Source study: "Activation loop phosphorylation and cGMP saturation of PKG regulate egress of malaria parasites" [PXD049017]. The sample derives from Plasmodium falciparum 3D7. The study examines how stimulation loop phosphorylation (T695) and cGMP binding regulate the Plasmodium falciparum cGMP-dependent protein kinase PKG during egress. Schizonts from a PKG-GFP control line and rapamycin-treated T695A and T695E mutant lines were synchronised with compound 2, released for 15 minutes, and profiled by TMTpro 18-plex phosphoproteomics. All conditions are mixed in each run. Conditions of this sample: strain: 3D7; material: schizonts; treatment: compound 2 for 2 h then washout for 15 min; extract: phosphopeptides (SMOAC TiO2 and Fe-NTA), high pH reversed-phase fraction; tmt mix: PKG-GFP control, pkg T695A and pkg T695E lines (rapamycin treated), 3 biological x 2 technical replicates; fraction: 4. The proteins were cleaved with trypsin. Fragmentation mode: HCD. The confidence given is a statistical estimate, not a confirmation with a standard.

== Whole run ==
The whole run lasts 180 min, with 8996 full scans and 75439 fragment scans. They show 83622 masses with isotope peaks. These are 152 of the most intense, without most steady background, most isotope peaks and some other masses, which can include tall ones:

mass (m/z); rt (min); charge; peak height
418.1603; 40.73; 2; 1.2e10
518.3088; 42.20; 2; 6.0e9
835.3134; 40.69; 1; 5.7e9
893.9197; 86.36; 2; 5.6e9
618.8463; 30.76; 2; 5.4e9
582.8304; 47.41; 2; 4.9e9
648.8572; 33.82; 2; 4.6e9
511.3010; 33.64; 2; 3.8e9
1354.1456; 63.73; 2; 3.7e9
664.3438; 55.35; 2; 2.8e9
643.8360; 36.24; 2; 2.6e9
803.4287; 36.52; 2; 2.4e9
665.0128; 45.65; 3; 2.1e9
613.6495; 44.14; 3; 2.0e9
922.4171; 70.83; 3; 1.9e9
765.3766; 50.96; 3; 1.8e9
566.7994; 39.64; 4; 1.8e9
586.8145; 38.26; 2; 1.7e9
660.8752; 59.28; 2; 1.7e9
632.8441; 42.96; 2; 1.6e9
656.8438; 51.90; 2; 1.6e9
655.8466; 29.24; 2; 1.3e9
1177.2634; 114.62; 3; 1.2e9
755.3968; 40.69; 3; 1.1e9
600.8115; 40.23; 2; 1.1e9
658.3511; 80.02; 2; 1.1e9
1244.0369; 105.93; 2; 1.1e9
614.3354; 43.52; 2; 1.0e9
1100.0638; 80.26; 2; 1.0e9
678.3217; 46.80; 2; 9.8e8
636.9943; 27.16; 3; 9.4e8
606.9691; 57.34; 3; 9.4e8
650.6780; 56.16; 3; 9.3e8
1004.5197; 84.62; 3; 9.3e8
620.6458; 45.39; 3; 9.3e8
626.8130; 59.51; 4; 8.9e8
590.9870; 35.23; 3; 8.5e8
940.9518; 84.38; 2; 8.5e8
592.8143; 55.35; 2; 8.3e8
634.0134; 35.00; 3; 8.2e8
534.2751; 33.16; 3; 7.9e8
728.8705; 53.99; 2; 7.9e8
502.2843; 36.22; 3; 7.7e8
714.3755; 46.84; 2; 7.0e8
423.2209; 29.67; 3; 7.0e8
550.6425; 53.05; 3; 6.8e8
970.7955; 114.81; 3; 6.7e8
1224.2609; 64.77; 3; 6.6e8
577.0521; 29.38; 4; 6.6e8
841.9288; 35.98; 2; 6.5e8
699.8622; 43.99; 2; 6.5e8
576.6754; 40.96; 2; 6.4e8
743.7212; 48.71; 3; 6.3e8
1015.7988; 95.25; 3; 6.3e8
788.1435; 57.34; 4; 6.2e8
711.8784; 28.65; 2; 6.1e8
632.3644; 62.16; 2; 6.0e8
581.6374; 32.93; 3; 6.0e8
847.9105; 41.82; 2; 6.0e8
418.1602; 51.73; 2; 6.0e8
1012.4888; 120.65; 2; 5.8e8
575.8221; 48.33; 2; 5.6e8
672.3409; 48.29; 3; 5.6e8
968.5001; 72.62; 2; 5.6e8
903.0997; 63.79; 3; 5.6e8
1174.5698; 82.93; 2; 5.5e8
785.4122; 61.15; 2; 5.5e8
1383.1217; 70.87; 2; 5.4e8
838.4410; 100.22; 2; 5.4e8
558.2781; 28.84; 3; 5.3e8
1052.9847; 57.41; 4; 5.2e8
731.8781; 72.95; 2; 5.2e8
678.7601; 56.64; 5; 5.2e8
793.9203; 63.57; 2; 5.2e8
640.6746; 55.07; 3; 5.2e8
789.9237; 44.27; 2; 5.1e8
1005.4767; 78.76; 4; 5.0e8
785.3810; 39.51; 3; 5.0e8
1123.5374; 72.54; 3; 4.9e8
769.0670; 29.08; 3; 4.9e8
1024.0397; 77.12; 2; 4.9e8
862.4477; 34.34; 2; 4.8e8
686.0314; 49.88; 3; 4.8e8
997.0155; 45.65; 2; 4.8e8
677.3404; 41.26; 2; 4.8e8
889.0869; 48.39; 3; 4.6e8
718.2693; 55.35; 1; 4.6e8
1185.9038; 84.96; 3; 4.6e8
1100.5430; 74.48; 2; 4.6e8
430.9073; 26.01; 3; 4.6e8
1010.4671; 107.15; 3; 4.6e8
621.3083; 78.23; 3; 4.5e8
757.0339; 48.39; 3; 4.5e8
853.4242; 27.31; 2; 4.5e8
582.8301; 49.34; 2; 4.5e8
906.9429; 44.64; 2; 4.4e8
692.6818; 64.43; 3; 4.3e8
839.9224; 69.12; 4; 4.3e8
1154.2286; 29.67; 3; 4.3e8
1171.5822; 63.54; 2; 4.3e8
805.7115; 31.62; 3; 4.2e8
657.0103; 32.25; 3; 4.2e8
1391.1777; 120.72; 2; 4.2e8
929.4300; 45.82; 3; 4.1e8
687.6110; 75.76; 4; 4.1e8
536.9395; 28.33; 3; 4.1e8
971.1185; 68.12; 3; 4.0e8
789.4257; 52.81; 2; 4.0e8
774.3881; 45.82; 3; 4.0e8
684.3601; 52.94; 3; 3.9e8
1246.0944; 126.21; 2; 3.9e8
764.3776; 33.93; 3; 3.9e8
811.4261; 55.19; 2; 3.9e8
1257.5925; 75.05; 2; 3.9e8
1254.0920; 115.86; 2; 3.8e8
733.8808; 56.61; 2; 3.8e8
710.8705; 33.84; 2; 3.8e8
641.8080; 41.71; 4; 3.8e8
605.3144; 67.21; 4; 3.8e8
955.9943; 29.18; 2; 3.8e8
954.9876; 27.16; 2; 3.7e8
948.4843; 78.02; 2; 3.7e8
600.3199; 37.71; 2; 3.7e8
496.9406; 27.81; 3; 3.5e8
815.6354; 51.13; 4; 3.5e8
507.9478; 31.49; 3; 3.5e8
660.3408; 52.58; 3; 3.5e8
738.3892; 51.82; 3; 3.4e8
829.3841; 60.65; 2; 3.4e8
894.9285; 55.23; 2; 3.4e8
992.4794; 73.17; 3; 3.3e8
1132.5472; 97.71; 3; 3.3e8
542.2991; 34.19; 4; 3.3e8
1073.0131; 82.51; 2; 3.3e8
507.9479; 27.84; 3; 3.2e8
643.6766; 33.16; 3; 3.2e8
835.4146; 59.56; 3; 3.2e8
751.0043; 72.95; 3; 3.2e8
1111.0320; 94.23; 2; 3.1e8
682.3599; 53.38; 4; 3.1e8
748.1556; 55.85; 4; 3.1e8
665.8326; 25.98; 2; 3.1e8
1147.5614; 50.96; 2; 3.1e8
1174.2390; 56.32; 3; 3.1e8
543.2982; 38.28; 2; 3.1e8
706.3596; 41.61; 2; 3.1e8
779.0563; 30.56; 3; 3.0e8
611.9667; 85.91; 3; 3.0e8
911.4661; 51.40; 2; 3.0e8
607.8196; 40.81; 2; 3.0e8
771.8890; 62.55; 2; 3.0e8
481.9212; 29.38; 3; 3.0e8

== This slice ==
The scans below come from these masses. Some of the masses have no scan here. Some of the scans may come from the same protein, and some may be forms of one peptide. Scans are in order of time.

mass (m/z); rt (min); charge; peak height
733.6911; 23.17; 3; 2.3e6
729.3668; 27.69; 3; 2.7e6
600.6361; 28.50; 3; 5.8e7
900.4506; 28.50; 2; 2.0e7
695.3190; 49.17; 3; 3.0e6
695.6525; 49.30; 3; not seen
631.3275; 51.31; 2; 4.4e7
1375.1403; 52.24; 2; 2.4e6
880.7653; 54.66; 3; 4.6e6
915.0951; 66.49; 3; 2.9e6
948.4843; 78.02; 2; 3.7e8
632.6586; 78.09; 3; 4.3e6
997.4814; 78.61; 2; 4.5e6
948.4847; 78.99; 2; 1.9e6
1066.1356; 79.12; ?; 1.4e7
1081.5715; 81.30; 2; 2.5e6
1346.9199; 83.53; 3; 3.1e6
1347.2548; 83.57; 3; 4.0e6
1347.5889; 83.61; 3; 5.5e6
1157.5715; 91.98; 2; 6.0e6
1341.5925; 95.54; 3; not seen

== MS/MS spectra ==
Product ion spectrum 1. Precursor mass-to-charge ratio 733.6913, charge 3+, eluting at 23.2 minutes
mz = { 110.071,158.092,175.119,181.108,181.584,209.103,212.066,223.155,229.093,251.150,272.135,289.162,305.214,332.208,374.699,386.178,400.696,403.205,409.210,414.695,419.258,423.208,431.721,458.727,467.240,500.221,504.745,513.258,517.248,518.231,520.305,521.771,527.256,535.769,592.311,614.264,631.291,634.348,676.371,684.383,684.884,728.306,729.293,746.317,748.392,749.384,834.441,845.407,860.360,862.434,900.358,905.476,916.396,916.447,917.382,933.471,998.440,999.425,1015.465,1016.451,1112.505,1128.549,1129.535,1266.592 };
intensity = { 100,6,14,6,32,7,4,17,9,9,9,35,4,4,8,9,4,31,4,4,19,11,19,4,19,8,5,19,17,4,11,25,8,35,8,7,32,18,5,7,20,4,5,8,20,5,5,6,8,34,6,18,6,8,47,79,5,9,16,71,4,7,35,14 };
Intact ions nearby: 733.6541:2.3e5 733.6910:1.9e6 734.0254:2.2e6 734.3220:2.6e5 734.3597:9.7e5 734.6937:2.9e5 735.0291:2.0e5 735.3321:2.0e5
Labelled peaks: 175.119 [y1 +R], 289.162 [y2 +N], 403.205 [y3 +N], 517.248 [y4 +N], 631.291 [y5 +N], 746.317 [y6 +N(+0.98)], 860.360 [y7 +N], 917.382 [y8 +G], 1016.451 [y9 +V], 1129.535 [y10 +I], 1266.592 [y11 +H], 419.258 [b1 +(+304.21)-N], 520.305 [b2 +T], 634.348 [b3 +N], 748.392 [b4 +N], 862.434 [b5 +N], 933.471 [b6 +A], 535.769 [b7++ +H], 592.311 [b8++ +I], 158.092 [y1-NH3], 272.135 [y2-NH3], 386.178 [y3-NH3], 500.221 [y4-NH3], 614.264 [y5-NH3], 729.293 [y6-NH3], 900.358 [y8-NH3], 999.425 [y9-NH3], 1112.505 [y10-NH3], 845.407 [b5-NH3], 916.447 [b6-NH3], 527.256 [b7-NH3++], 834.441 [a5], 905.476 [a6], 181.108 [int(AH-CO)], 209.103 [int(AH)], 223.155 [int(HI-CO)], 229.093 [int(NN)], 251.150 [int(HI)], 110.071 [Imm-H], 305.214 [intact tag]
Ranking:
1. (+304.21)-NTNNNAHIVGNN(+0.98)NNNNR - high, 98%
Source protein: AP2/ERF domain-containing protein PFD0985w (PFD0985w, Q8I1N6)

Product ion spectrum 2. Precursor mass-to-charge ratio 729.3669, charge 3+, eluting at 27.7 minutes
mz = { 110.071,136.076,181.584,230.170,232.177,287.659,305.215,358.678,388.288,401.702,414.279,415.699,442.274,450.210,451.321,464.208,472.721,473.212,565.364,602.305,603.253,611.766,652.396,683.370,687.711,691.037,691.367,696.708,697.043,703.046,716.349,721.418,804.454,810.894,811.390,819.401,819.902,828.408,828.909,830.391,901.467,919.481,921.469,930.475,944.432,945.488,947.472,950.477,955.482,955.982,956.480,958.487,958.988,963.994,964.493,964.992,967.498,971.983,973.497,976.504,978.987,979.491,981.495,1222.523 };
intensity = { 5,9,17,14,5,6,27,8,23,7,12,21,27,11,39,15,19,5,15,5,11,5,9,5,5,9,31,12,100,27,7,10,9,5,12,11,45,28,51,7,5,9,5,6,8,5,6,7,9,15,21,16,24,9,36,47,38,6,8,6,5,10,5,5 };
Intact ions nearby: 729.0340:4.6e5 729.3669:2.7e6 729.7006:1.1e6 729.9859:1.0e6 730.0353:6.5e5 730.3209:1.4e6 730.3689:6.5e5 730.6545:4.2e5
Labelled peaks: 451.321 [y1 +K(+304.21)], 602.305 [b8-H3PO4++], 819.401 [b11-H3PO4++], 696.708 [p-H3PO4+++], 136.076 [Imm-Y], 305.215 [intact tag]
Ranking:
1. (+304.21)-T(+79.97)ERSNSQNRYDK(+304.21) - very low, 35%
2. (+304.21)-TERS(+79.97)NSQNRYDK(+304.21) - very low, 15%
3. (+304.21)-TERSNS(+79.97)QNRYDK(+304.21) - very low, 5%
Source protein: Metacaspase-3 (MCA3, Q8ILT4), if the peptide is right

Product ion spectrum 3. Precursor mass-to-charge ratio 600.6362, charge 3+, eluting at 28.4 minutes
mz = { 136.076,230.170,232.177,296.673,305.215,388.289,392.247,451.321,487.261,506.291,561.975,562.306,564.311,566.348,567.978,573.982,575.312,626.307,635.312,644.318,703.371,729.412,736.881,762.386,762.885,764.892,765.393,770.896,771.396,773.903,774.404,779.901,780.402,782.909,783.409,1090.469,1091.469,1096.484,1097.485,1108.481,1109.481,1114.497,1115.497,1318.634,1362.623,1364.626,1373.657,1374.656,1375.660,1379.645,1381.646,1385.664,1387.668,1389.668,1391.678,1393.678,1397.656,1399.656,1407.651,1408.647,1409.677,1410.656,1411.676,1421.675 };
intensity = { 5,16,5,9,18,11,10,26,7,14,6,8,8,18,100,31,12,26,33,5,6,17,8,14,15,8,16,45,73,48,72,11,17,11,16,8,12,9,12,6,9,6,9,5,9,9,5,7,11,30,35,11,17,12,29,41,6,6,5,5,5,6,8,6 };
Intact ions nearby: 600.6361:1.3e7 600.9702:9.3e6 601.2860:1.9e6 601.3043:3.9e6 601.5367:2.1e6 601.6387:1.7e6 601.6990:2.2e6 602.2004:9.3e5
Labelled peaks: 451.321 [y1 +K(+304.21)], 566.348 [y2 +D], 729.412 [y3 +Y], 564.311 [y6++ +QNR], 1408.647 [y8 +NS(+79.97)], 392.247 [b1 +(+304.21)-S], 506.291 [b2 +N], 575.312 [b3-H3PO4], 703.371 [b4-H3PO4], 487.261 [b6-H3PO4++], 626.307 [b8-H3PO4++], 567.978 [p-H3PO4+++], 136.076 [Imm-Y], 305.215 [intact tag]
Ranking:
1. (+304.21)-SNS(+79.97)QNRYDK(+304.21) - high, 99%
Source protein: Metacaspase-3 (MCA3, Q8ILT4)

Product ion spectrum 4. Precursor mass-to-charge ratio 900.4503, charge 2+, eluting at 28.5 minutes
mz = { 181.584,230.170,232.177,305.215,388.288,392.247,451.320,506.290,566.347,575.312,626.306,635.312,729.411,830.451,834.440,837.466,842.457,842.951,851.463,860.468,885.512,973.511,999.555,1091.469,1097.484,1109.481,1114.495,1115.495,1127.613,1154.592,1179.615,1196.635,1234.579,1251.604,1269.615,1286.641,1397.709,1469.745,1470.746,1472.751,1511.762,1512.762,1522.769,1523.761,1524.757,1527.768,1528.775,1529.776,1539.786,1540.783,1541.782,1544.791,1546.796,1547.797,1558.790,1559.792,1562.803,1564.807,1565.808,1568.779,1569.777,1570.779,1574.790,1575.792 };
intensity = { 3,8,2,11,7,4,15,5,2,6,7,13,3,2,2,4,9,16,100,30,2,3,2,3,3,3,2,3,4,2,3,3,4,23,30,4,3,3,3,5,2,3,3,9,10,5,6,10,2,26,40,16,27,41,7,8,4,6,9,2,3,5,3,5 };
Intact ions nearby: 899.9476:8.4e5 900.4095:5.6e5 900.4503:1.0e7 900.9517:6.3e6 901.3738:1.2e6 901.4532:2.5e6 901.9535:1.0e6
The same neutral mass as scan 3, at another charge and at about the same time. Shared peaks include scan 3's b1, b2, y1, y2 and y3.
Labelled peaks: 451.320 [y1 +K(+304.21)], 566.347 [y2 +D], 729.411 [y3 +Y], 885.512 [y4 +R], 999.555 [y5 +N], 1127.613 [y6 +Q], 392.247 [b1 +(+304.21)-S], 506.290 [b2 +N], 1196.635 [y7-H3PO4], 575.312 [b3-H3PO4], 973.511 [b6-H3PO4], 1251.604 [b8-H3PO4], 626.306 [b8-H3PO4++], 851.463 [p-H3PO4++], 305.215 [intact tag]
Ranking:
1. (+304.21)-SNS(+79.97)QNRYDK(+304.21) - high, 99%
Source protein: Metacaspase-3 (MCA3, Q8ILT4)

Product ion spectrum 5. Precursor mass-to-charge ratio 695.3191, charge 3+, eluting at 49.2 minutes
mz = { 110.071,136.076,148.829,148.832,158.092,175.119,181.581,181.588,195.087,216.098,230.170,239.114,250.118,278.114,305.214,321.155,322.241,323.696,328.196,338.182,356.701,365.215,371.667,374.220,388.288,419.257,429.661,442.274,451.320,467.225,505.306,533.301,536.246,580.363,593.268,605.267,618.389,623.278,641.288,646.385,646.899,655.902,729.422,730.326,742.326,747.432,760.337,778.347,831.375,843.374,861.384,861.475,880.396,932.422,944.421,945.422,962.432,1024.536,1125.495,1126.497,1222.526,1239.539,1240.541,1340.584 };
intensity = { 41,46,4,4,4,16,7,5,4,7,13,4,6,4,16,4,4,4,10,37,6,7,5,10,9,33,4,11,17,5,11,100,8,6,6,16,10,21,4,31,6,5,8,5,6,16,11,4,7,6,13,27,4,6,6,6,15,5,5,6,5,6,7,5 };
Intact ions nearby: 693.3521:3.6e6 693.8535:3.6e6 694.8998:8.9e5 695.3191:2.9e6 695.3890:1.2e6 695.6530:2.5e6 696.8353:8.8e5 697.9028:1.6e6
Labelled peaks: 175.119 [y1 +R], 338.182 [y2 +Y], 467.225 [y3 +E], 429.661 [y6++ +HSS(+79.97)], 419.257 [b1 +(+304.21)-N], 533.301 [b2 +N], 646.385 [b3 +L], 747.432 [b4 +T], 861.475 [b5 +N], 1024.536 [b6 +Y], 158.092 [y1-NH3], 321.155 [y2-NH3], 536.246 [y4-H3PO4], 623.278 [y5-H3PO4], 760.337 [y6-H3PO4], 861.384 [y7-H3PO4], 962.432 [y8-H3PO4], 1125.495 [y9-H3PO4], 1239.539 [y10-H3PO4], 1340.584 [y11-H3PO4], 729.422 [b4-H2O], 505.306 [a2], 618.389 [a3], 216.098 [int(TN)], 239.114 [int(TH)], 250.118 [int(NY-CO)], 278.114 [int(NY)], 110.071 [Imm-H], 136.076 [Imm-Y], 305.214 [intact tag], 1126.497 [y9-H3PO4 isotope], 1240.541 [y10-H3PO4 isotope]
Ranking:
1. (+304.21)-NNLTNYTTHSS(+79.97)EYR - fairly high, 85%
2. (+304.21)-NNLTNYTTHS(+79.97)SEYR - very low, 15%
Source protein: Metacaspase-3 (MCA3, Q8ILT4)

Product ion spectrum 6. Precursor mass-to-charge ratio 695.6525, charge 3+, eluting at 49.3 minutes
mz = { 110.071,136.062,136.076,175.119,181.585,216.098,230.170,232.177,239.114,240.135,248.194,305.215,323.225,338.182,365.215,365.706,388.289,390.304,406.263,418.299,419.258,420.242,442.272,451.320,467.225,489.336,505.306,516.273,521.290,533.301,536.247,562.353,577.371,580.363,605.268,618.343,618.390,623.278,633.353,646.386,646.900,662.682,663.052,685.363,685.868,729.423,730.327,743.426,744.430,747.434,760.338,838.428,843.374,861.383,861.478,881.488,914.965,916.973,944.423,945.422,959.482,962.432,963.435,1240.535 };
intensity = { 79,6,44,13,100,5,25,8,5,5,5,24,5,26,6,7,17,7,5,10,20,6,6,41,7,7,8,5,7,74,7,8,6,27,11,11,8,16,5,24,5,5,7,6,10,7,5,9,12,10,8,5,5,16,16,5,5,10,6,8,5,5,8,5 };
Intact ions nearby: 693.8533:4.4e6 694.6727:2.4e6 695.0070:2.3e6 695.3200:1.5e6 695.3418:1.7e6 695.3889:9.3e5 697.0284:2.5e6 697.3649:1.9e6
Labelled peaks: 175.119 [y1 +R], 338.182 [y2 +Y], 467.225 [y3 +E], 419.258 [b1 +(+304.21)-N], 533.301 [b2 +N], 646.386 [b3 +L], 747.434 [b4 +T], 861.478 [b5 +N], 536.247 [y4-H3PO4], 623.278 [y5-H3PO4], 760.338 [y6-H3PO4], 861.383 [y7-H3PO4], 962.432 [y8-H3PO4], 516.273 [b2-NH3], 729.423 [b4-H2O], 505.306 [a2], 618.390 [a3], 216.098 [int(TN)], 239.114 [int(TH)], 110.071 [Imm-H], 136.076 [Imm-Y], 305.215 [intact tag], 963.435 [y8-H3PO4 isotope]
Ranking:
1. (+304.21)-NNLTNYTTHSS(+79.97)EYR as its M+1 isotope - fairly high, 85%
2. (+304.21)-NNLTNYTTHS(+79.97)SEYR as its M+1 isotope - very low, 10%
Source protein: Metacaspase-3 (MCA3, Q8ILT4)

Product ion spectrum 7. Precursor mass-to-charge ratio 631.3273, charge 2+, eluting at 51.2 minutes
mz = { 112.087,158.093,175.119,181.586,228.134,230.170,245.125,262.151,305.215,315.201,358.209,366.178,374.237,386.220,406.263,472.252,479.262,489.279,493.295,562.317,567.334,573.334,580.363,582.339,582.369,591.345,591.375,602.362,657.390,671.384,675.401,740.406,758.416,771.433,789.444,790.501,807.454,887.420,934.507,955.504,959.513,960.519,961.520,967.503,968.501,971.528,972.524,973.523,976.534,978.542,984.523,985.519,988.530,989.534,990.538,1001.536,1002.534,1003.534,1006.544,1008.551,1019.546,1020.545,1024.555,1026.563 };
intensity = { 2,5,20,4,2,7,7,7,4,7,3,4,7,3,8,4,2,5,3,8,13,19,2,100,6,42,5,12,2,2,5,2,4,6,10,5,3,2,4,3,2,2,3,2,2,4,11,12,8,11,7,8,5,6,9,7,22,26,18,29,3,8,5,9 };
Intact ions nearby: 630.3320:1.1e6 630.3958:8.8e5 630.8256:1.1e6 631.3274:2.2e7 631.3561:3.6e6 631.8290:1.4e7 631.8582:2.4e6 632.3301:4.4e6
Labelled peaks: 175.119 [y1 +R], 262.151 [y2 +S], 489.279 [y4 +NL], 602.362 [y5 +L], 406.263 [b1 +(+304.21)-T], 493.295 [b2 +S], 887.420 [b5 +S(+79.97)LN], 158.093 [y1-NH3], 245.125 [y2-NH3], 358.209 [y3-NH3], 472.252 [y4-NH3], 671.384 [y6-H3PO4], 758.416 [y7-H3PO4], 562.317 [b3-H3PO4], 675.401 [b4-H3PO4], 789.444 [b5-H3PO4], 582.339 [p-H3PO4++], 112.087 [Imm-R-NH3], 305.215 [intact tag]
Ranking:
1. (+304.21)-TSS(+79.97)LNLSR - high, 98%
Source protein: AP2/ERF domain-containing protein PFD0985w (PFD0985w, Q8I1N6)

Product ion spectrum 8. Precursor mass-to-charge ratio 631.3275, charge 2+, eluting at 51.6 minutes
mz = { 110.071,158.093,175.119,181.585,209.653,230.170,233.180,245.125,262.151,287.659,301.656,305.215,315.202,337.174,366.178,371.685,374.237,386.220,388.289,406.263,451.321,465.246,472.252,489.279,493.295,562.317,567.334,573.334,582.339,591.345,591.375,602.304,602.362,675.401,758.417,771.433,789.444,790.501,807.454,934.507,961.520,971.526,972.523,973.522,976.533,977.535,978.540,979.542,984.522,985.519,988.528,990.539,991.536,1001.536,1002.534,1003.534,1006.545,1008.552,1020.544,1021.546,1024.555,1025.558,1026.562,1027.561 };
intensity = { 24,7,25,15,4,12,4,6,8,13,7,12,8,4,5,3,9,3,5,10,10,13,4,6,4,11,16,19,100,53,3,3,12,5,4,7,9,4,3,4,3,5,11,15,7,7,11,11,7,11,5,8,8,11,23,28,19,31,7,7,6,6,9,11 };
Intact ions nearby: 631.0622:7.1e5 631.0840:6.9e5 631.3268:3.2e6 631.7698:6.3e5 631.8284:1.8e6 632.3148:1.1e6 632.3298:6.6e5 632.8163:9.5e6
The same precursor as scan 7 and at about the same time. Recurring here: that scan's b1, b2, y1, y2, y4 and y5.
Labelled peaks: 175.119 [y1 +R], 262.151 [y2 +S], 489.279 [y4 +NL], 602.362 [y5 +L], 406.263 [b1 +(+304.21)-T], 493.295 [b2 +S], 158.093 [y1-NH3], 245.125 [y2-NH3], 472.252 [y4-NH3], 758.417 [y7-H3PO4], 562.317 [b3-H3PO4], 675.401 [b4-H3PO4], 789.444 [b5-H3PO4], 582.339 [p-H3PO4++], 305.215 [intact tag]
Ranking:
1. (+304.21)-TSS(+79.97)LNLSR - fairly high, 95%
Source protein: AP2/ERF domain-containing protein PFD0985w (PFD0985w, Q8I1N6)

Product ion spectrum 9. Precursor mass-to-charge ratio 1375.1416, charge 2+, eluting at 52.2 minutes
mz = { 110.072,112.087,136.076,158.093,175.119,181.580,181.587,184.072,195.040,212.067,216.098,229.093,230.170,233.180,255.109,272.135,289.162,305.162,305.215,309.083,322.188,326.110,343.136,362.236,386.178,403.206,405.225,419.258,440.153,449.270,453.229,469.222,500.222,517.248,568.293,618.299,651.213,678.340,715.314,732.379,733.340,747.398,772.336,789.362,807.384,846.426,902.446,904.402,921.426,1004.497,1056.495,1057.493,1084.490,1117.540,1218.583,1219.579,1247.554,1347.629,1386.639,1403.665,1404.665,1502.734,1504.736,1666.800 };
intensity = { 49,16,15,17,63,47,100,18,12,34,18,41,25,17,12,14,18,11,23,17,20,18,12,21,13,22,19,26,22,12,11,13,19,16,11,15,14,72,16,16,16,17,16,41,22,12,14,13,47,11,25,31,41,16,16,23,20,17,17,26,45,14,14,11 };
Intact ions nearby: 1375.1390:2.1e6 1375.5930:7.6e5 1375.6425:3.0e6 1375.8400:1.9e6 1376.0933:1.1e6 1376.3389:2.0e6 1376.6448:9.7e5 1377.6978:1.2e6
Labelled peaks: 175.119 [y1 +R], 289.162 [y2 +N], 403.206 [y3 +N], 517.248 [y4 +N], 618.299 [y5 +T], 789.362 [y7 +GN], 902.446 [y8 +I], 1117.540 [y10 +NT], 1218.583 [y11 +T], 1502.734 [y14 +VGQ], 362.236 [b1 +(+304.21)-G], 449.270 [b2 +S], 678.340 [b4 +ND], 807.384 [b5 +E], 921.426 [b6 +N], 1084.490 [b7 +Y], 1247.554 [b8 +Y], 158.093 [y1-NH3], 272.135 [y2-NH3], 386.178 [y3-NH3], 500.222 [y4-NH3], 715.314 [y6-NH3], 772.336 [y7-NH3], 904.402 [b6-NH3], 1056.495 [a7], 216.098 [int(TN)], 229.093 [int(NN)], 343.136 [int(NNN)], 112.087 [Imm-R-NH3], 136.076 [Imm-Y], 305.215 [intact tag], 1057.493 [a7 isotope], 1219.579 [y11 isotope]
Ranking:
1. (+304.21)-GSNDENYYVGQTNTIGNTNNNR - high, 99%
Source protein: AP2/ERF domain-containing protein PFD0985w (PFD0985w, Q8I1N6)

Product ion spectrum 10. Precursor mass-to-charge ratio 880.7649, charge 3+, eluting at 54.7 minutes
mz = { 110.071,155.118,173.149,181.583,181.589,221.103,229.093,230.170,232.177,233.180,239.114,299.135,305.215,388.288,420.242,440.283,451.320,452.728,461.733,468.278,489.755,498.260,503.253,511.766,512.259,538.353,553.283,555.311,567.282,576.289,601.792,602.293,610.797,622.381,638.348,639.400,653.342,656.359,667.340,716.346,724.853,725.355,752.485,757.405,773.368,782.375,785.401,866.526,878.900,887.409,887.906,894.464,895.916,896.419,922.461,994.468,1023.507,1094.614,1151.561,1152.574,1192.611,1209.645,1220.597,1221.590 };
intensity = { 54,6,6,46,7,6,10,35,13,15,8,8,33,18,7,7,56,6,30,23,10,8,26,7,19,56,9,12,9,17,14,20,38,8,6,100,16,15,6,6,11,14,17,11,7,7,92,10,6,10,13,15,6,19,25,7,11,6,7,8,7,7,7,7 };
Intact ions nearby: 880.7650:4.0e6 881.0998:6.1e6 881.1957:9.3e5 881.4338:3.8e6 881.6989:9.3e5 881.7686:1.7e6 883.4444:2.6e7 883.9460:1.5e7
Labelled peaks: 451.320 [y1 +K(+304.21)], 538.353 [y2 +S], 639.400 [y3 +T], 752.485 [y4 +I], 866.526 [y5 +N], 1094.614 [y7 +NN], 1209.645 [y8 +D], 468.278 [b1 +(+304.21)-Y], 555.311 [b2 +S], 656.359 [b3 +T], 785.401 [b4 +E], 922.461 [b5 +H], 461.733 [b5++], 1023.507 [b6 +T], 512.259 [b6++], 1151.561 [b7 +Q], 576.289 [b7++], 1192.611 [y8-NH3], 638.348 [b3-H2O], 452.728 [b5-H2O++], 503.253 [b6-H2O++], 567.282 [b7-H2O++], 1220.597 [b8-H3PO4], 610.797 [b8-H3PO4++], 667.340 [b9-H3PO4++], 724.853 [b10-H3PO4++], 895.916 [b13-H3PO4++], 440.283 [a1], 757.405 [a4], 894.464 [a5], 221.103 [int(HT-H2O)], 229.093 [int(NN)], 239.114 [int(HT)], 110.071 [Imm-H], 305.215 [intact tag], 725.355 [b10-H3PO4++ isotope], 1152.574 [b7 isotope]
Ranking:
1. (+304.21)-YSTEHTQS(+79.97)IDNNNITSK(+304.21) - high, 99%
Source protein: Metacaspase-3 (MCA3, Q8ILT4)

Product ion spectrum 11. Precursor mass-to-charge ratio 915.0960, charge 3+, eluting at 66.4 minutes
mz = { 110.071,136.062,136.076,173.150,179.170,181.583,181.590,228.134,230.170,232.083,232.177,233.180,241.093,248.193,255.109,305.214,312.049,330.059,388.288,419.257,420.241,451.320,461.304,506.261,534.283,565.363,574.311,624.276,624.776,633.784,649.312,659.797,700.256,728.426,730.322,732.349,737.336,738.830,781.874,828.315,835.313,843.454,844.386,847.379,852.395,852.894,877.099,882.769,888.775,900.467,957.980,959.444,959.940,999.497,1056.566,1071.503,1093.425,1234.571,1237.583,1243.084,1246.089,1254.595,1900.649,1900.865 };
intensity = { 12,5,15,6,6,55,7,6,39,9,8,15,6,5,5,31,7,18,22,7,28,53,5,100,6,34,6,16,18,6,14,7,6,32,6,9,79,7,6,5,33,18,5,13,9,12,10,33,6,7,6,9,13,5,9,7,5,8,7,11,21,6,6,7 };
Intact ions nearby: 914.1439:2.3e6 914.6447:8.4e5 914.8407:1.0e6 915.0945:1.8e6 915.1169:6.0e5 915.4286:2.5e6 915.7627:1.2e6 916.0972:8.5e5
Labelled peaks: 451.320 [y1 +K(+304.21)], 565.363 [y2 +N], 728.426 [y3 +Y], 843.454 [y4 +D], 1056.566 [y6 +NV], 737.336 [y16+++], 420.241 [b1 +(+304.21)-D], 534.283 [b2 +N], 649.312 [b3 +D], 732.349 [b4-H3PO4], 847.379 [b5-H3PO4], 624.276 [b8-H3PO4++], 659.797 [b9-H3PO4++], 738.830 [b11-H3PO4++], 852.395 [b13-H3PO4++], 959.444 [b15-H3PO4++], 136.076 [Imm-Y], 305.214 [intact tag], 624.776 [b8-H3PO4++ isotope], 852.894 [b13-H3PO4++ isotope], 959.940 [b15-H3PO4++ isotope]
Ranking:
1. (+304.21)-DNDT(+79.97)DREDAASLNVDYNK(+304.21) - high, 99%
Source protein: Metacaspase-3 (MCA3, Q8ILT4)

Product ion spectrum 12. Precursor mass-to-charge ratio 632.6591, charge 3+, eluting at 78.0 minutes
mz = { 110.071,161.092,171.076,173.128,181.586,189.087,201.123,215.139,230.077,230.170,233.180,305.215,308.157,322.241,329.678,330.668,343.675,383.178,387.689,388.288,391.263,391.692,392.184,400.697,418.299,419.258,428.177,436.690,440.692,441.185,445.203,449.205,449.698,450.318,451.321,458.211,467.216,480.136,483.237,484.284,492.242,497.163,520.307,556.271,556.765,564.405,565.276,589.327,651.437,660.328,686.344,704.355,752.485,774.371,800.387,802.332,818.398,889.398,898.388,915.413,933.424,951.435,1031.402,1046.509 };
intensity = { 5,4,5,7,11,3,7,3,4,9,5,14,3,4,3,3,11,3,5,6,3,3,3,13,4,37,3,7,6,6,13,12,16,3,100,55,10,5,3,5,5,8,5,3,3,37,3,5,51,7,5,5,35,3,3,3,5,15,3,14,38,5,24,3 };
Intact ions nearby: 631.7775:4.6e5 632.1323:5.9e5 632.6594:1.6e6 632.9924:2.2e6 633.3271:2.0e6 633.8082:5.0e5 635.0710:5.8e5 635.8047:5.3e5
Labelled peaks: 451.321 [y1 +K(+304.21)], 564.405 [y2 +L], 651.437 [y3 +S], 752.485 [y4 +T], 419.258 [b1 +(+304.21)-N], 520.307 [b2 +T], 802.332 [b4 +S(+79.97)D], 1031.402 [b6 +ND], 589.327 [b3-H3PO4], 704.355 [b4-H3PO4], 818.398 [b5-H3PO4], 933.424 [b6-H3PO4], 1046.509 [b7-H3PO4], 391.263 [a1], 161.092 [int(TS-CO)], 171.076 [int(TS-H2O)], 173.128 [int(SL-CO)], 189.087 [int(TS)], 201.123 [int(SL)], 215.139 [int(LT)], 230.077 [int(DN)], 305.215 [intact tag]
Ranking:
1. (+304.21)-NTS(+79.97)DNDLTSLK(+304.21) - high, 98%
Source protein: AP2/ERF domain-containing protein PFD0985w (PFD0985w, Q8I1N6)

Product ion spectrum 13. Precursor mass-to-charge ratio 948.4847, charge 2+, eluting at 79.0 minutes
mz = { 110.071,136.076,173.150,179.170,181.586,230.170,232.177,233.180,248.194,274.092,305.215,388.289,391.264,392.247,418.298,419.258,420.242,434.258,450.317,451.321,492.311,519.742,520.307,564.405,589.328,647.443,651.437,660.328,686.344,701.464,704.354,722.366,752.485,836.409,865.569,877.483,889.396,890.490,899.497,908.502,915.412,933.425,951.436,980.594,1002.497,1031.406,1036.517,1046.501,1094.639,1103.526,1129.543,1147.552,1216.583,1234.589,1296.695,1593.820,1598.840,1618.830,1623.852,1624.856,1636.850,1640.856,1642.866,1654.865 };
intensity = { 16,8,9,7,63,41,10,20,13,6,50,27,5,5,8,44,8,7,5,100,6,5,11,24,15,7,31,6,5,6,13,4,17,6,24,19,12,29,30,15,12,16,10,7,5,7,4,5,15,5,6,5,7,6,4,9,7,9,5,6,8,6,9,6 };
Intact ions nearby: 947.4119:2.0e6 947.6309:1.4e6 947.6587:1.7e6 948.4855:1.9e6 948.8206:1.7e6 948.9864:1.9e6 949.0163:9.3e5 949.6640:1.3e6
The same neutral mass as scan 12, at another charge. Shared peaks include that scan's b1, b2, b6, y1, y2, y3 and y4.
Labelled peaks: 451.321 [y1 +K(+304.21)], 564.405 [y2 +L], 651.437 [y3 +S], 752.485 [y4 +T], 865.569 [y5 +L], 980.594 [y6 +D], 1094.639 [y7 +N], 419.258 [b1 +(+304.21)-N], 520.307 [b2 +T], 1031.406 [b6], 589.328 [b3-H3PO4], 704.354 [b4-H3PO4], 933.425 [b6-H3PO4], 1046.501 [b7-H3PO4], 1147.552 [b8-H3PO4], 1234.589 [b9-H3PO4], 391.264 [a1], 492.311 [a2], 899.497 [p-H3PO4++], 305.215 [intact tag]
Ranking:
1. (+304.21)-NTS(+79.97)DNDLTSLK(+304.21) - fairly high, 95%
Source protein: AP2/ERF domain-containing protein PFD0985w (PFD0985w, Q8I1N6)

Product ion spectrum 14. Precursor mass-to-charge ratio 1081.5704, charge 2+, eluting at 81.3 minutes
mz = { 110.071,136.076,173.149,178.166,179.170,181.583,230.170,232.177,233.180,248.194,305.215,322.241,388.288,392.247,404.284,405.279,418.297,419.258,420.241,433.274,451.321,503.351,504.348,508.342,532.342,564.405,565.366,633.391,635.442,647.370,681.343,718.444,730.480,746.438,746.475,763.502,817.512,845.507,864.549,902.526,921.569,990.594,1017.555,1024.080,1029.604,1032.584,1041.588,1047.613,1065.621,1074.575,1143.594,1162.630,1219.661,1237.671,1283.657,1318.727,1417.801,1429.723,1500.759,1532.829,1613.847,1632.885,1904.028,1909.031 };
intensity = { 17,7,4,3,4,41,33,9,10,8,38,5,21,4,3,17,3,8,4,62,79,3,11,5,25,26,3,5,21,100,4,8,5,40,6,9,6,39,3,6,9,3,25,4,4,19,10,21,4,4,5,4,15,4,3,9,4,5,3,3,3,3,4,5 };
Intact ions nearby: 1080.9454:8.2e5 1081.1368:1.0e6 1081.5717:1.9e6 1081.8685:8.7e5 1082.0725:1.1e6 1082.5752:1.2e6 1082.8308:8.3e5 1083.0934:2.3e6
Labelled peaks: 451.321 [y1 +K(+304.21)], 564.405 [y2 +L], 635.442 [y3 +A], 763.502 [y4 +Q], 864.549 [y5 +T], 921.569 [y6 +G], 433.274 [b1 +(+304.21)-Q], 532.342 [b2 +V], 647.370 [b3 +D], 746.438 [b4 +V], 845.507 [b5 +V], 902.526 [b6 +G], 1017.555 [b7 +D], 1074.575 [b8 +G], 746.475 [y4-NH3], 990.594 [y7-H3PO4], 1047.613 [y8-H3PO4], 1162.630 [y9-H3PO4], 1219.661 [y10-H3PO4], 1318.727 [y11-H3PO4], 1417.801 [y12-H3PO4], 1532.829 [y13-H3PO4], 1143.594 [b9-H3PO4], 1429.723 [b12-H3PO4], 1500.759 [b13-H3PO4], 1613.847 [b14-H3PO4], 405.279 [a1], 504.348 [a2], 718.444 [a4], 817.512 [a5], 1032.584 [p-H3PO4++], 305.215 [intact tag]
Ranking:
1. (+304.21)-QVDVVGDGS(+79.97)GTQALK(+304.21) - high, 99%
Source protein: AP2/ERF domain-containing protein PFD0985w (PFD0985w, Q8I1N6)

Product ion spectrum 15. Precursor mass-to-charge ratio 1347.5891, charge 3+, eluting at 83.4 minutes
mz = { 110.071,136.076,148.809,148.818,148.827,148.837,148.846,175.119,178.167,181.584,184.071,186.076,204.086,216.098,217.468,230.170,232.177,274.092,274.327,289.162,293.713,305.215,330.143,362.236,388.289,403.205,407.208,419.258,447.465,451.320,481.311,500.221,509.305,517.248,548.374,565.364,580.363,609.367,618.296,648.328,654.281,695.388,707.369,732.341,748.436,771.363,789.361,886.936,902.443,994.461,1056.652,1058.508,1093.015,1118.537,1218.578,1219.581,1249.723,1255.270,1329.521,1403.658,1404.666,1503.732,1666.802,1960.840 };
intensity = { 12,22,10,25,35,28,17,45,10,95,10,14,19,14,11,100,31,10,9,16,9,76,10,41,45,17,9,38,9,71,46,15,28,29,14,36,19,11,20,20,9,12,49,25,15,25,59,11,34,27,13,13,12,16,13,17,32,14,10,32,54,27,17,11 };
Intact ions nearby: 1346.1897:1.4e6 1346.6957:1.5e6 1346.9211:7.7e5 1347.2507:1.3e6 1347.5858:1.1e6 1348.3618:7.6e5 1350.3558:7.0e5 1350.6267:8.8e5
Labelled peaks: 175.119 [y1 +R], 289.162 [y2 +N], 403.205 [y3 +N], 517.248 [y4 +N], 618.296 [y5 +T], 732.341 [y6 +N], 789.361 [y7 +G], 902.443 [y8 +I], 1218.578 [y11 +TNT], 1403.658 [y13 +GQ], 362.236 [b1 +(+304.21)-G], 509.305 [b2 +F], 771.363 [b4 +M(+15.99)D], 500.221 [y4-NH3], 707.369 [b4-CH4SO], 481.311 [a2], 330.143 [int(NTN)], 136.076 [Imm-Y], 305.215 [intact tag], 1219.581 [y11 isotope], 1404.666 [y13 isotope]
Ranking:
1. (+304.21)-GFM(+15.99)DGS(+79.97)SK(+304.21)GS(+79.97)NDENYYVGQTNTIGNTNNNR as its M+2 isotope - very low, 15%
2. (+304.21)-GFM(+15.99)DGS(+79.97)S(+79.97)K(+304.21)GSNDENYYVGQTN(+0.98)TIGNTNNNR as its M+1 isotope - very low, 15%
3. (+304.21)-GFM(+15.99)DGS(+79.97)S(+79.97)K(+304.21)GSNDENYYVGQTNTIGNTNNNR as its M+2 isotope - very low, 10%
4. (+304.21)-GFM(+15.99)DGSS(+79.97)K(+304.21)GS(+79.97)NDENYYVGQTNTIGNTNNNR as its M+2 isotope - very low, 10%
Source protein: AP2/ERF domain-containing protein PFD0985w (PFD0985w, Q8I1N6), if the peptide is right

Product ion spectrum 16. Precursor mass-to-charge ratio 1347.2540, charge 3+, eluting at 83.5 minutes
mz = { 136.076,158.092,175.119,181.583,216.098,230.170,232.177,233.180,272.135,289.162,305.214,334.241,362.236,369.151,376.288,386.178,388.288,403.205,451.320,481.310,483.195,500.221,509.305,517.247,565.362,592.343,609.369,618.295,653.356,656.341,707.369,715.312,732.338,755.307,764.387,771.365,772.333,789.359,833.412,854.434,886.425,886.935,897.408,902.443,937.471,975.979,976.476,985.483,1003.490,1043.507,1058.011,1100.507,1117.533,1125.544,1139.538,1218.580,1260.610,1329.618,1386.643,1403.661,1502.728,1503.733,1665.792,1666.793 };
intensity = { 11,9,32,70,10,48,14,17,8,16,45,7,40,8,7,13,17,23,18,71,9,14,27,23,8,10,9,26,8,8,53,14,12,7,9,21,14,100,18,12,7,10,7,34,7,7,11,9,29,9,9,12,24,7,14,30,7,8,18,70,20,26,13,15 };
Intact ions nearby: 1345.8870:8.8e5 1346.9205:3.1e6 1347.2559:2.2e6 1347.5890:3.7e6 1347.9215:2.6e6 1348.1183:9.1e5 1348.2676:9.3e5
Labelled peaks: 175.119 [y1 +R], 289.162 [y2 +N], 403.205 [y3 +N], 517.247 [y4 +N], 618.295 [y5 +T], 732.338 [y6 +N], 789.359 [y7 +G], 902.443 [y8 +I], 1003.490 [y9 +T], 1117.533 [y10 +N], 1218.580 [y11 +T], 1403.661 [y13 +GQ], 1502.728 [y14 +V], 1665.792 [y15 +Y], 362.236 [b1 +(+304.21)-G], 509.305 [b2 +F], 656.341 [b3 +M(+15.99)], 771.365 [b4 +D], 158.092 [y1-NH3], 272.135 [y2-NH3], 386.178 [y3-NH3], 500.221 [y4-NH3], 715.312 [y6-NH3], 772.333 [y7-NH3], 985.483 [y9-H2O], 1100.507 [y10-NH3], 1329.618 [y12-NH3], 1386.643 [y13-NH3], 592.343 [b3-CH4SO], 707.369 [b4-CH4SO], 764.387 [b5-CH4SO], 897.408 [b6-H3PO4], 334.241 [a1], 481.310 [a2], 216.098 [int(TN)], 136.076 [Imm-Y], 305.214 [intact tag], 1503.733 [y14 isotope], 1666.793 [y15 isotope]
Ranking:
1. (+304.21)-GFM(+15.99)DGS(+79.97)SK(+304.21)GS(+79.97)NDENYYVGQTNTIGNTNNNR as its M+1 isotope - very low, 30%
2. (+304.21)-GFM(+15.99)DGS(+79.97)S(+79.97)K(+304.21)GSNDENYYVGQTNTIGNTNNNR as its M+1 isotope - very low, 30%
3. (+304.21)-GFM(+15.99)DGSS(+79.97)K(+304.21)GS(+79.97)NDENYYVGQTNTIGNTNNNR as its M+1 isotope - very low, 20%
4. (+304.21)-GFM(+15.99)DGS(+79.97)SK(+304.21)GSNDENY(+79.97)YVGQTNTIGNTNNNR as its M+1 isotope - very low, 5%
Source protein: AP2/ERF domain-containing protein PFD0985w (PFD0985w, Q8I1N6)

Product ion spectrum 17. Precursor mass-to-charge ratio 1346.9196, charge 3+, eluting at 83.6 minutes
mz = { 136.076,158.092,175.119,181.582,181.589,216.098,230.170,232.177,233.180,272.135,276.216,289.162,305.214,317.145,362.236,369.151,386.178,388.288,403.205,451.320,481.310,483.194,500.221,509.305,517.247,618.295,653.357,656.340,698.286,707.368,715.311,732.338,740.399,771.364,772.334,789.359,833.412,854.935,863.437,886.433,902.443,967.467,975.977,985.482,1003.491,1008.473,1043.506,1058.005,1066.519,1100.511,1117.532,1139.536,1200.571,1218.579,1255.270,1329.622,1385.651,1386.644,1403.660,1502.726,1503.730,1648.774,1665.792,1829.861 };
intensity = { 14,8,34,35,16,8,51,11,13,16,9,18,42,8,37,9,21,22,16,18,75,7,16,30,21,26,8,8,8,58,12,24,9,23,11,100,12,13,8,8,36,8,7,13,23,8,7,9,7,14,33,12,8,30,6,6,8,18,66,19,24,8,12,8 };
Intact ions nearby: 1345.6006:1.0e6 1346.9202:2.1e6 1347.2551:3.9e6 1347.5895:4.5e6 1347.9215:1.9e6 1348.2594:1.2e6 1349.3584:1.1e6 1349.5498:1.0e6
Labelled peaks: 175.119 [y1 +R], 289.162 [y2 +N], 403.205 [y3 +N], 517.247 [y4 +N], 618.295 [y5 +T], 732.338 [y6 +N], 789.359 [y7 +G], 902.443 [y8 +I], 1003.491 [y9 +T], 1117.532 [y10 +N], 1218.579 [y11 +T], 1403.660 [y13 +GQ], 1502.726 [y14 +V], 1665.792 [y15 +Y], 362.236 [b1 +(+304.21)-G], 509.305 [b2 +F], 656.340 [b3 +M(+15.99)], 771.364 [b4 +D], 158.092 [y1-NH3], 272.135 [y2-NH3], 386.178 [y3-NH3], 500.221 [y4-NH3], 715.311 [y6-NH3], 772.334 [y7-NH3], 985.482 [y9-H2O], 1100.511 [y10-NH3], 1200.571 [y11-H2O], 1329.622 [y12-NH3], 1385.651 [y13-H2O], 1386.644 [y13-NH3], 1648.774 [y15-NH3], 707.368 [b4-CH4SO], 481.310 [a2], 216.098 [int(TN)], 317.145 [int(TNT)], 136.076 [Imm-Y], 305.214 [intact tag], 1503.730 [y14 isotope]
Ranking:
1. (+304.21)-GFM(+15.99)DGS(+79.97)SK(+304.21)GS(+79.97)NDENYYVGQTNTIGNTNNNR - very low, 35%
2. (+304.21)-GFM(+15.99)DGS(+79.97)S(+79.97)K(+304.21)GSNDENYYVGQTNTIGNTNNNR - very low, 30%
3. (+304.21)-GFM(+15.99)DGSS(+79.97)K(+304.21)GS(+79.97)NDENYYVGQTNTIGNTNNNR - very low, 25%
Source protein: AP2/ERF domain-containing protein PFD0985w (PFD0985w, Q8I1N6)

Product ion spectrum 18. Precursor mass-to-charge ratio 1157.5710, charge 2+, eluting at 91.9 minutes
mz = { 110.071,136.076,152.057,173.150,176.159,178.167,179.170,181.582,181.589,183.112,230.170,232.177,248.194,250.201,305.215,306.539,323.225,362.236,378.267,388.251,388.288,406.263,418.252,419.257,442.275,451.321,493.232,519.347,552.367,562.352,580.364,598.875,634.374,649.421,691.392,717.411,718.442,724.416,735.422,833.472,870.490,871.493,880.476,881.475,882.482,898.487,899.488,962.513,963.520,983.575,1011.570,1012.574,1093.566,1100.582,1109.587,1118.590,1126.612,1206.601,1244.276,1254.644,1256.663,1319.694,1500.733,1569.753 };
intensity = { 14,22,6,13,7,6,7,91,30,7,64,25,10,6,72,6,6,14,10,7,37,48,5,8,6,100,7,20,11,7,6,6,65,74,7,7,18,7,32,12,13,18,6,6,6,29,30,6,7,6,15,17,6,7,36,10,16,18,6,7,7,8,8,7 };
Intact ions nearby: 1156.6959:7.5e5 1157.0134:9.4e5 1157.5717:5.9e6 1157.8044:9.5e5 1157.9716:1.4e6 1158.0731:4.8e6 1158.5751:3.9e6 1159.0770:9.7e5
Labelled peaks: 451.321 [y1 +K(+304.21)], 552.367 [y2 +T], 649.421 [y3 +P], 406.263 [b1 +(+304.21)-T], 519.347 [b2 +L], 634.374 [b3 +D], 735.422 [b4 +T], 898.487 [b5 +Y], 1011.570 [b6 +I], 718.442 [y4-H3PO4], 833.472 [y5-H3PO4], 962.513 [y6-H3PO4], 717.411 [b4-H2O], 880.476 [b5-H2O], 378.267 [a1], 870.490 [a5], 983.575 [a6], 493.232 [int(LDTY)], 136.076 [Imm-Y], 305.215 [intact tag], 881.475 [b5-H2O isotope], 882.482 [b5-H2O 2nd isotope], 899.488 [b5 isotope], 963.520 [y6-H3PO4 isotope], 1012.574 [b6 isotope]
Ranking:
1. (+304.21)-TLDTYINEEDS(+79.97)PTK(+304.21) - high, 99%
Source protein: Metacaspase-3 (MCA3, Q8ILT4)

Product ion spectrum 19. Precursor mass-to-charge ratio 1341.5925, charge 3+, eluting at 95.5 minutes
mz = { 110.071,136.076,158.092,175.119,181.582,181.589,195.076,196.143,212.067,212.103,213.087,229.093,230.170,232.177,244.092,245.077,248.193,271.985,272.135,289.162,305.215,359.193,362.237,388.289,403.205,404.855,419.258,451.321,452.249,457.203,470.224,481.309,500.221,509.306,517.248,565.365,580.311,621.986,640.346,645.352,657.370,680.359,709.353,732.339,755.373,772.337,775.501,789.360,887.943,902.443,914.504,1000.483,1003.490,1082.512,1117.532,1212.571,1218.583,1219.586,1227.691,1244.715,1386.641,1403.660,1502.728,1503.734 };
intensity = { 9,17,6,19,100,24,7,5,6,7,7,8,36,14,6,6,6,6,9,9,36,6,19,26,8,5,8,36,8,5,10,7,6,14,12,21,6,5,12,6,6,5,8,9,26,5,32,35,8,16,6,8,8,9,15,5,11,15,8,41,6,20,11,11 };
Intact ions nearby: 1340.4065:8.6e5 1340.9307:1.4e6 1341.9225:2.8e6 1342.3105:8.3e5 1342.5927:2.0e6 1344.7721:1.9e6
Labelled peaks: 175.119 [y1 +R], 289.162 [y2 +N], 403.205 [y3 +N], 517.248 [y4 +N], 732.339 [y6 +NT], 789.360 [y7 +G], 902.443 [y8 +I], 1003.490 [y9 +T], 1117.532 [y10 +N], 1218.583 [y11 +T], 1403.660 [y13 +GQ], 1502.728 [y14 +V], 362.237 [b1 +(+304.21)-G], 509.306 [b2 +F], 640.346 [b3 +M], 755.373 [b4 +D], 158.092 [y1-NH3], 272.135 [y2-NH3], 500.221 [y4-NH3], 772.337 [y7-NH3], 1386.641 [y13-NH3], 481.309 [a2], 136.076 [Imm-Y], 305.215 [intact tag], 1219.586 [y11 isotope], 1503.734 [y14 isotope]
Ranking:
1. (+304.21)-GFMDGS(+79.97)SK(+304.21)GS(+79.97)NDENYYVGQTNTIGNTNNNR - very low, 30%
2. (+304.21)-GFMDGS(+79.97)S(+79.97)K(+304.21)GSNDENYYVGQTNTIGNTNNNR - very low, 25%
3. (+304.21)-GFMDGSS(+79.97)K(+304.21)GS(+79.97)NDENYYVGQTNTIGNTNNNR - very low, 20%
4. (+304.21)-GFMDGS(+79.97)SK(+304.21)GSNDENY(+79.97)YVGQTNTIGNTNNNR - very low, 5%
Source protein: AP2/ERF domain-containing protein PFD0985w (PFD0985w, Q8I1N6), if the peptide is right

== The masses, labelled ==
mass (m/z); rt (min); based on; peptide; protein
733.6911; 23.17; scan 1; (+304.21)-NTNNNAHIVGNN(+0.98)NNNNR; PFD0985w
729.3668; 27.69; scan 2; (+304.21)-T(+79.97)ERSNSQNRYDK(+304.21) (only a guess); MCA3, if the peptide is right
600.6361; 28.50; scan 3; (+304.21)-SNS(+79.97)QNRYDK(+304.21); MCA3
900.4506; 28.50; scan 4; (+304.21)-SNS(+79.97)QNRYDK(+304.21); MCA3
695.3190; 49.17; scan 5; (+304.21)-NNLTNYTTHSS(+79.97)EYR (site uncertain); MCA3
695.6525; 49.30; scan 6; (+304.21)-NNLTNYTTHSS(+79.97)EYR as its M+1 isotope (site uncertain); MCA3
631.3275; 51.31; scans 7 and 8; (+304.21)-TSS(+79.97)LNLSR; PFD0985w
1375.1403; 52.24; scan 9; (+304.21)-GSNDENYYVGQTNTIGNTNNNR; PFD0985w
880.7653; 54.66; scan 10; (+304.21)-YSTEHTQS(+79.97)IDNNNITSK(+304.21); MCA3
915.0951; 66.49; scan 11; (+304.21)-DNDT(+79.97)DREDAASLNVDYNK(+304.21); MCA3
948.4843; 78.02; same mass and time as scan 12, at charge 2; (+304.21)-NTS(+79.97)DNDLTSLK(+304.21); PFD0985w
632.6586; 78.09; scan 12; (+304.21)-NTS(+79.97)DNDLTSLK(+304.21); PFD0985w
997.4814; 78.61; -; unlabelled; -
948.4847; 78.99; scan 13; (+304.21)-NTS(+79.97)DNDLTSLK(+304.21); PFD0985w
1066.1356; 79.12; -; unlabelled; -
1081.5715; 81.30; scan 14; (+304.21)-QVDVVGDGS(+79.97)GTQALK(+304.21); PFD0985w
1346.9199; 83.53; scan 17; (+304.21)-GFM(+15.99)DGS(+79.97)SK(+304.21)GS(+79.97)NDENYYVGQTNTIGNTNNNR (site uncertain); PFD0985w
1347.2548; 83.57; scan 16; (+304.21)-GFM(+15.99)DGS(+79.97)SK(+304.21)GS(+79.97)NDENYYVGQTNTIGNTNNNR as its M+1 isotope (site uncertain); PFD0985w
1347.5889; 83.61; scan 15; (+304.21)-GFM(+15.99)DGS(+79.97)SK(+304.21)GS(+79.97)NDENYYVGQTNTIGNTNNNR as its M+2 isotope (only a guess); PFD0985w, if the peptide is right
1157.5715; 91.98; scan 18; (+304.21)-TLDTYINEEDS(+79.97)PTK(+304.21); MCA3
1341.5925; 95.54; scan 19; (+304.21)-GFMDGS(+79.97)SK(+304.21)GS(+79.97)NDENYYVGQTNTIGNTNNNR (only a guess); PFD0985w, if the peptide is right

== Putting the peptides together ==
- Scans 1, 7, 8, 9, 12, 13, 14, 16 and 17: 6 peptides of AP2/ERF domain-containing protein PFD0985w (PFD0985w, Q8I1N6). These scans cover residues 1872-1882, 2058-2065, 2127-2156, 2319-2333 and 2788-2804 of its 3473 residues. Scans 15 and 19 may belong here too.
- Scans 3, 4, 5, 6, 10, 11 and 18: 5 peptides of Metacaspase-3 (MCA3, Q8ILT4). These scans cover residues 42-55, 76-93, 202-218, 727-740 and 946-954 of its 2280 residues. Scan 2 may belong here too.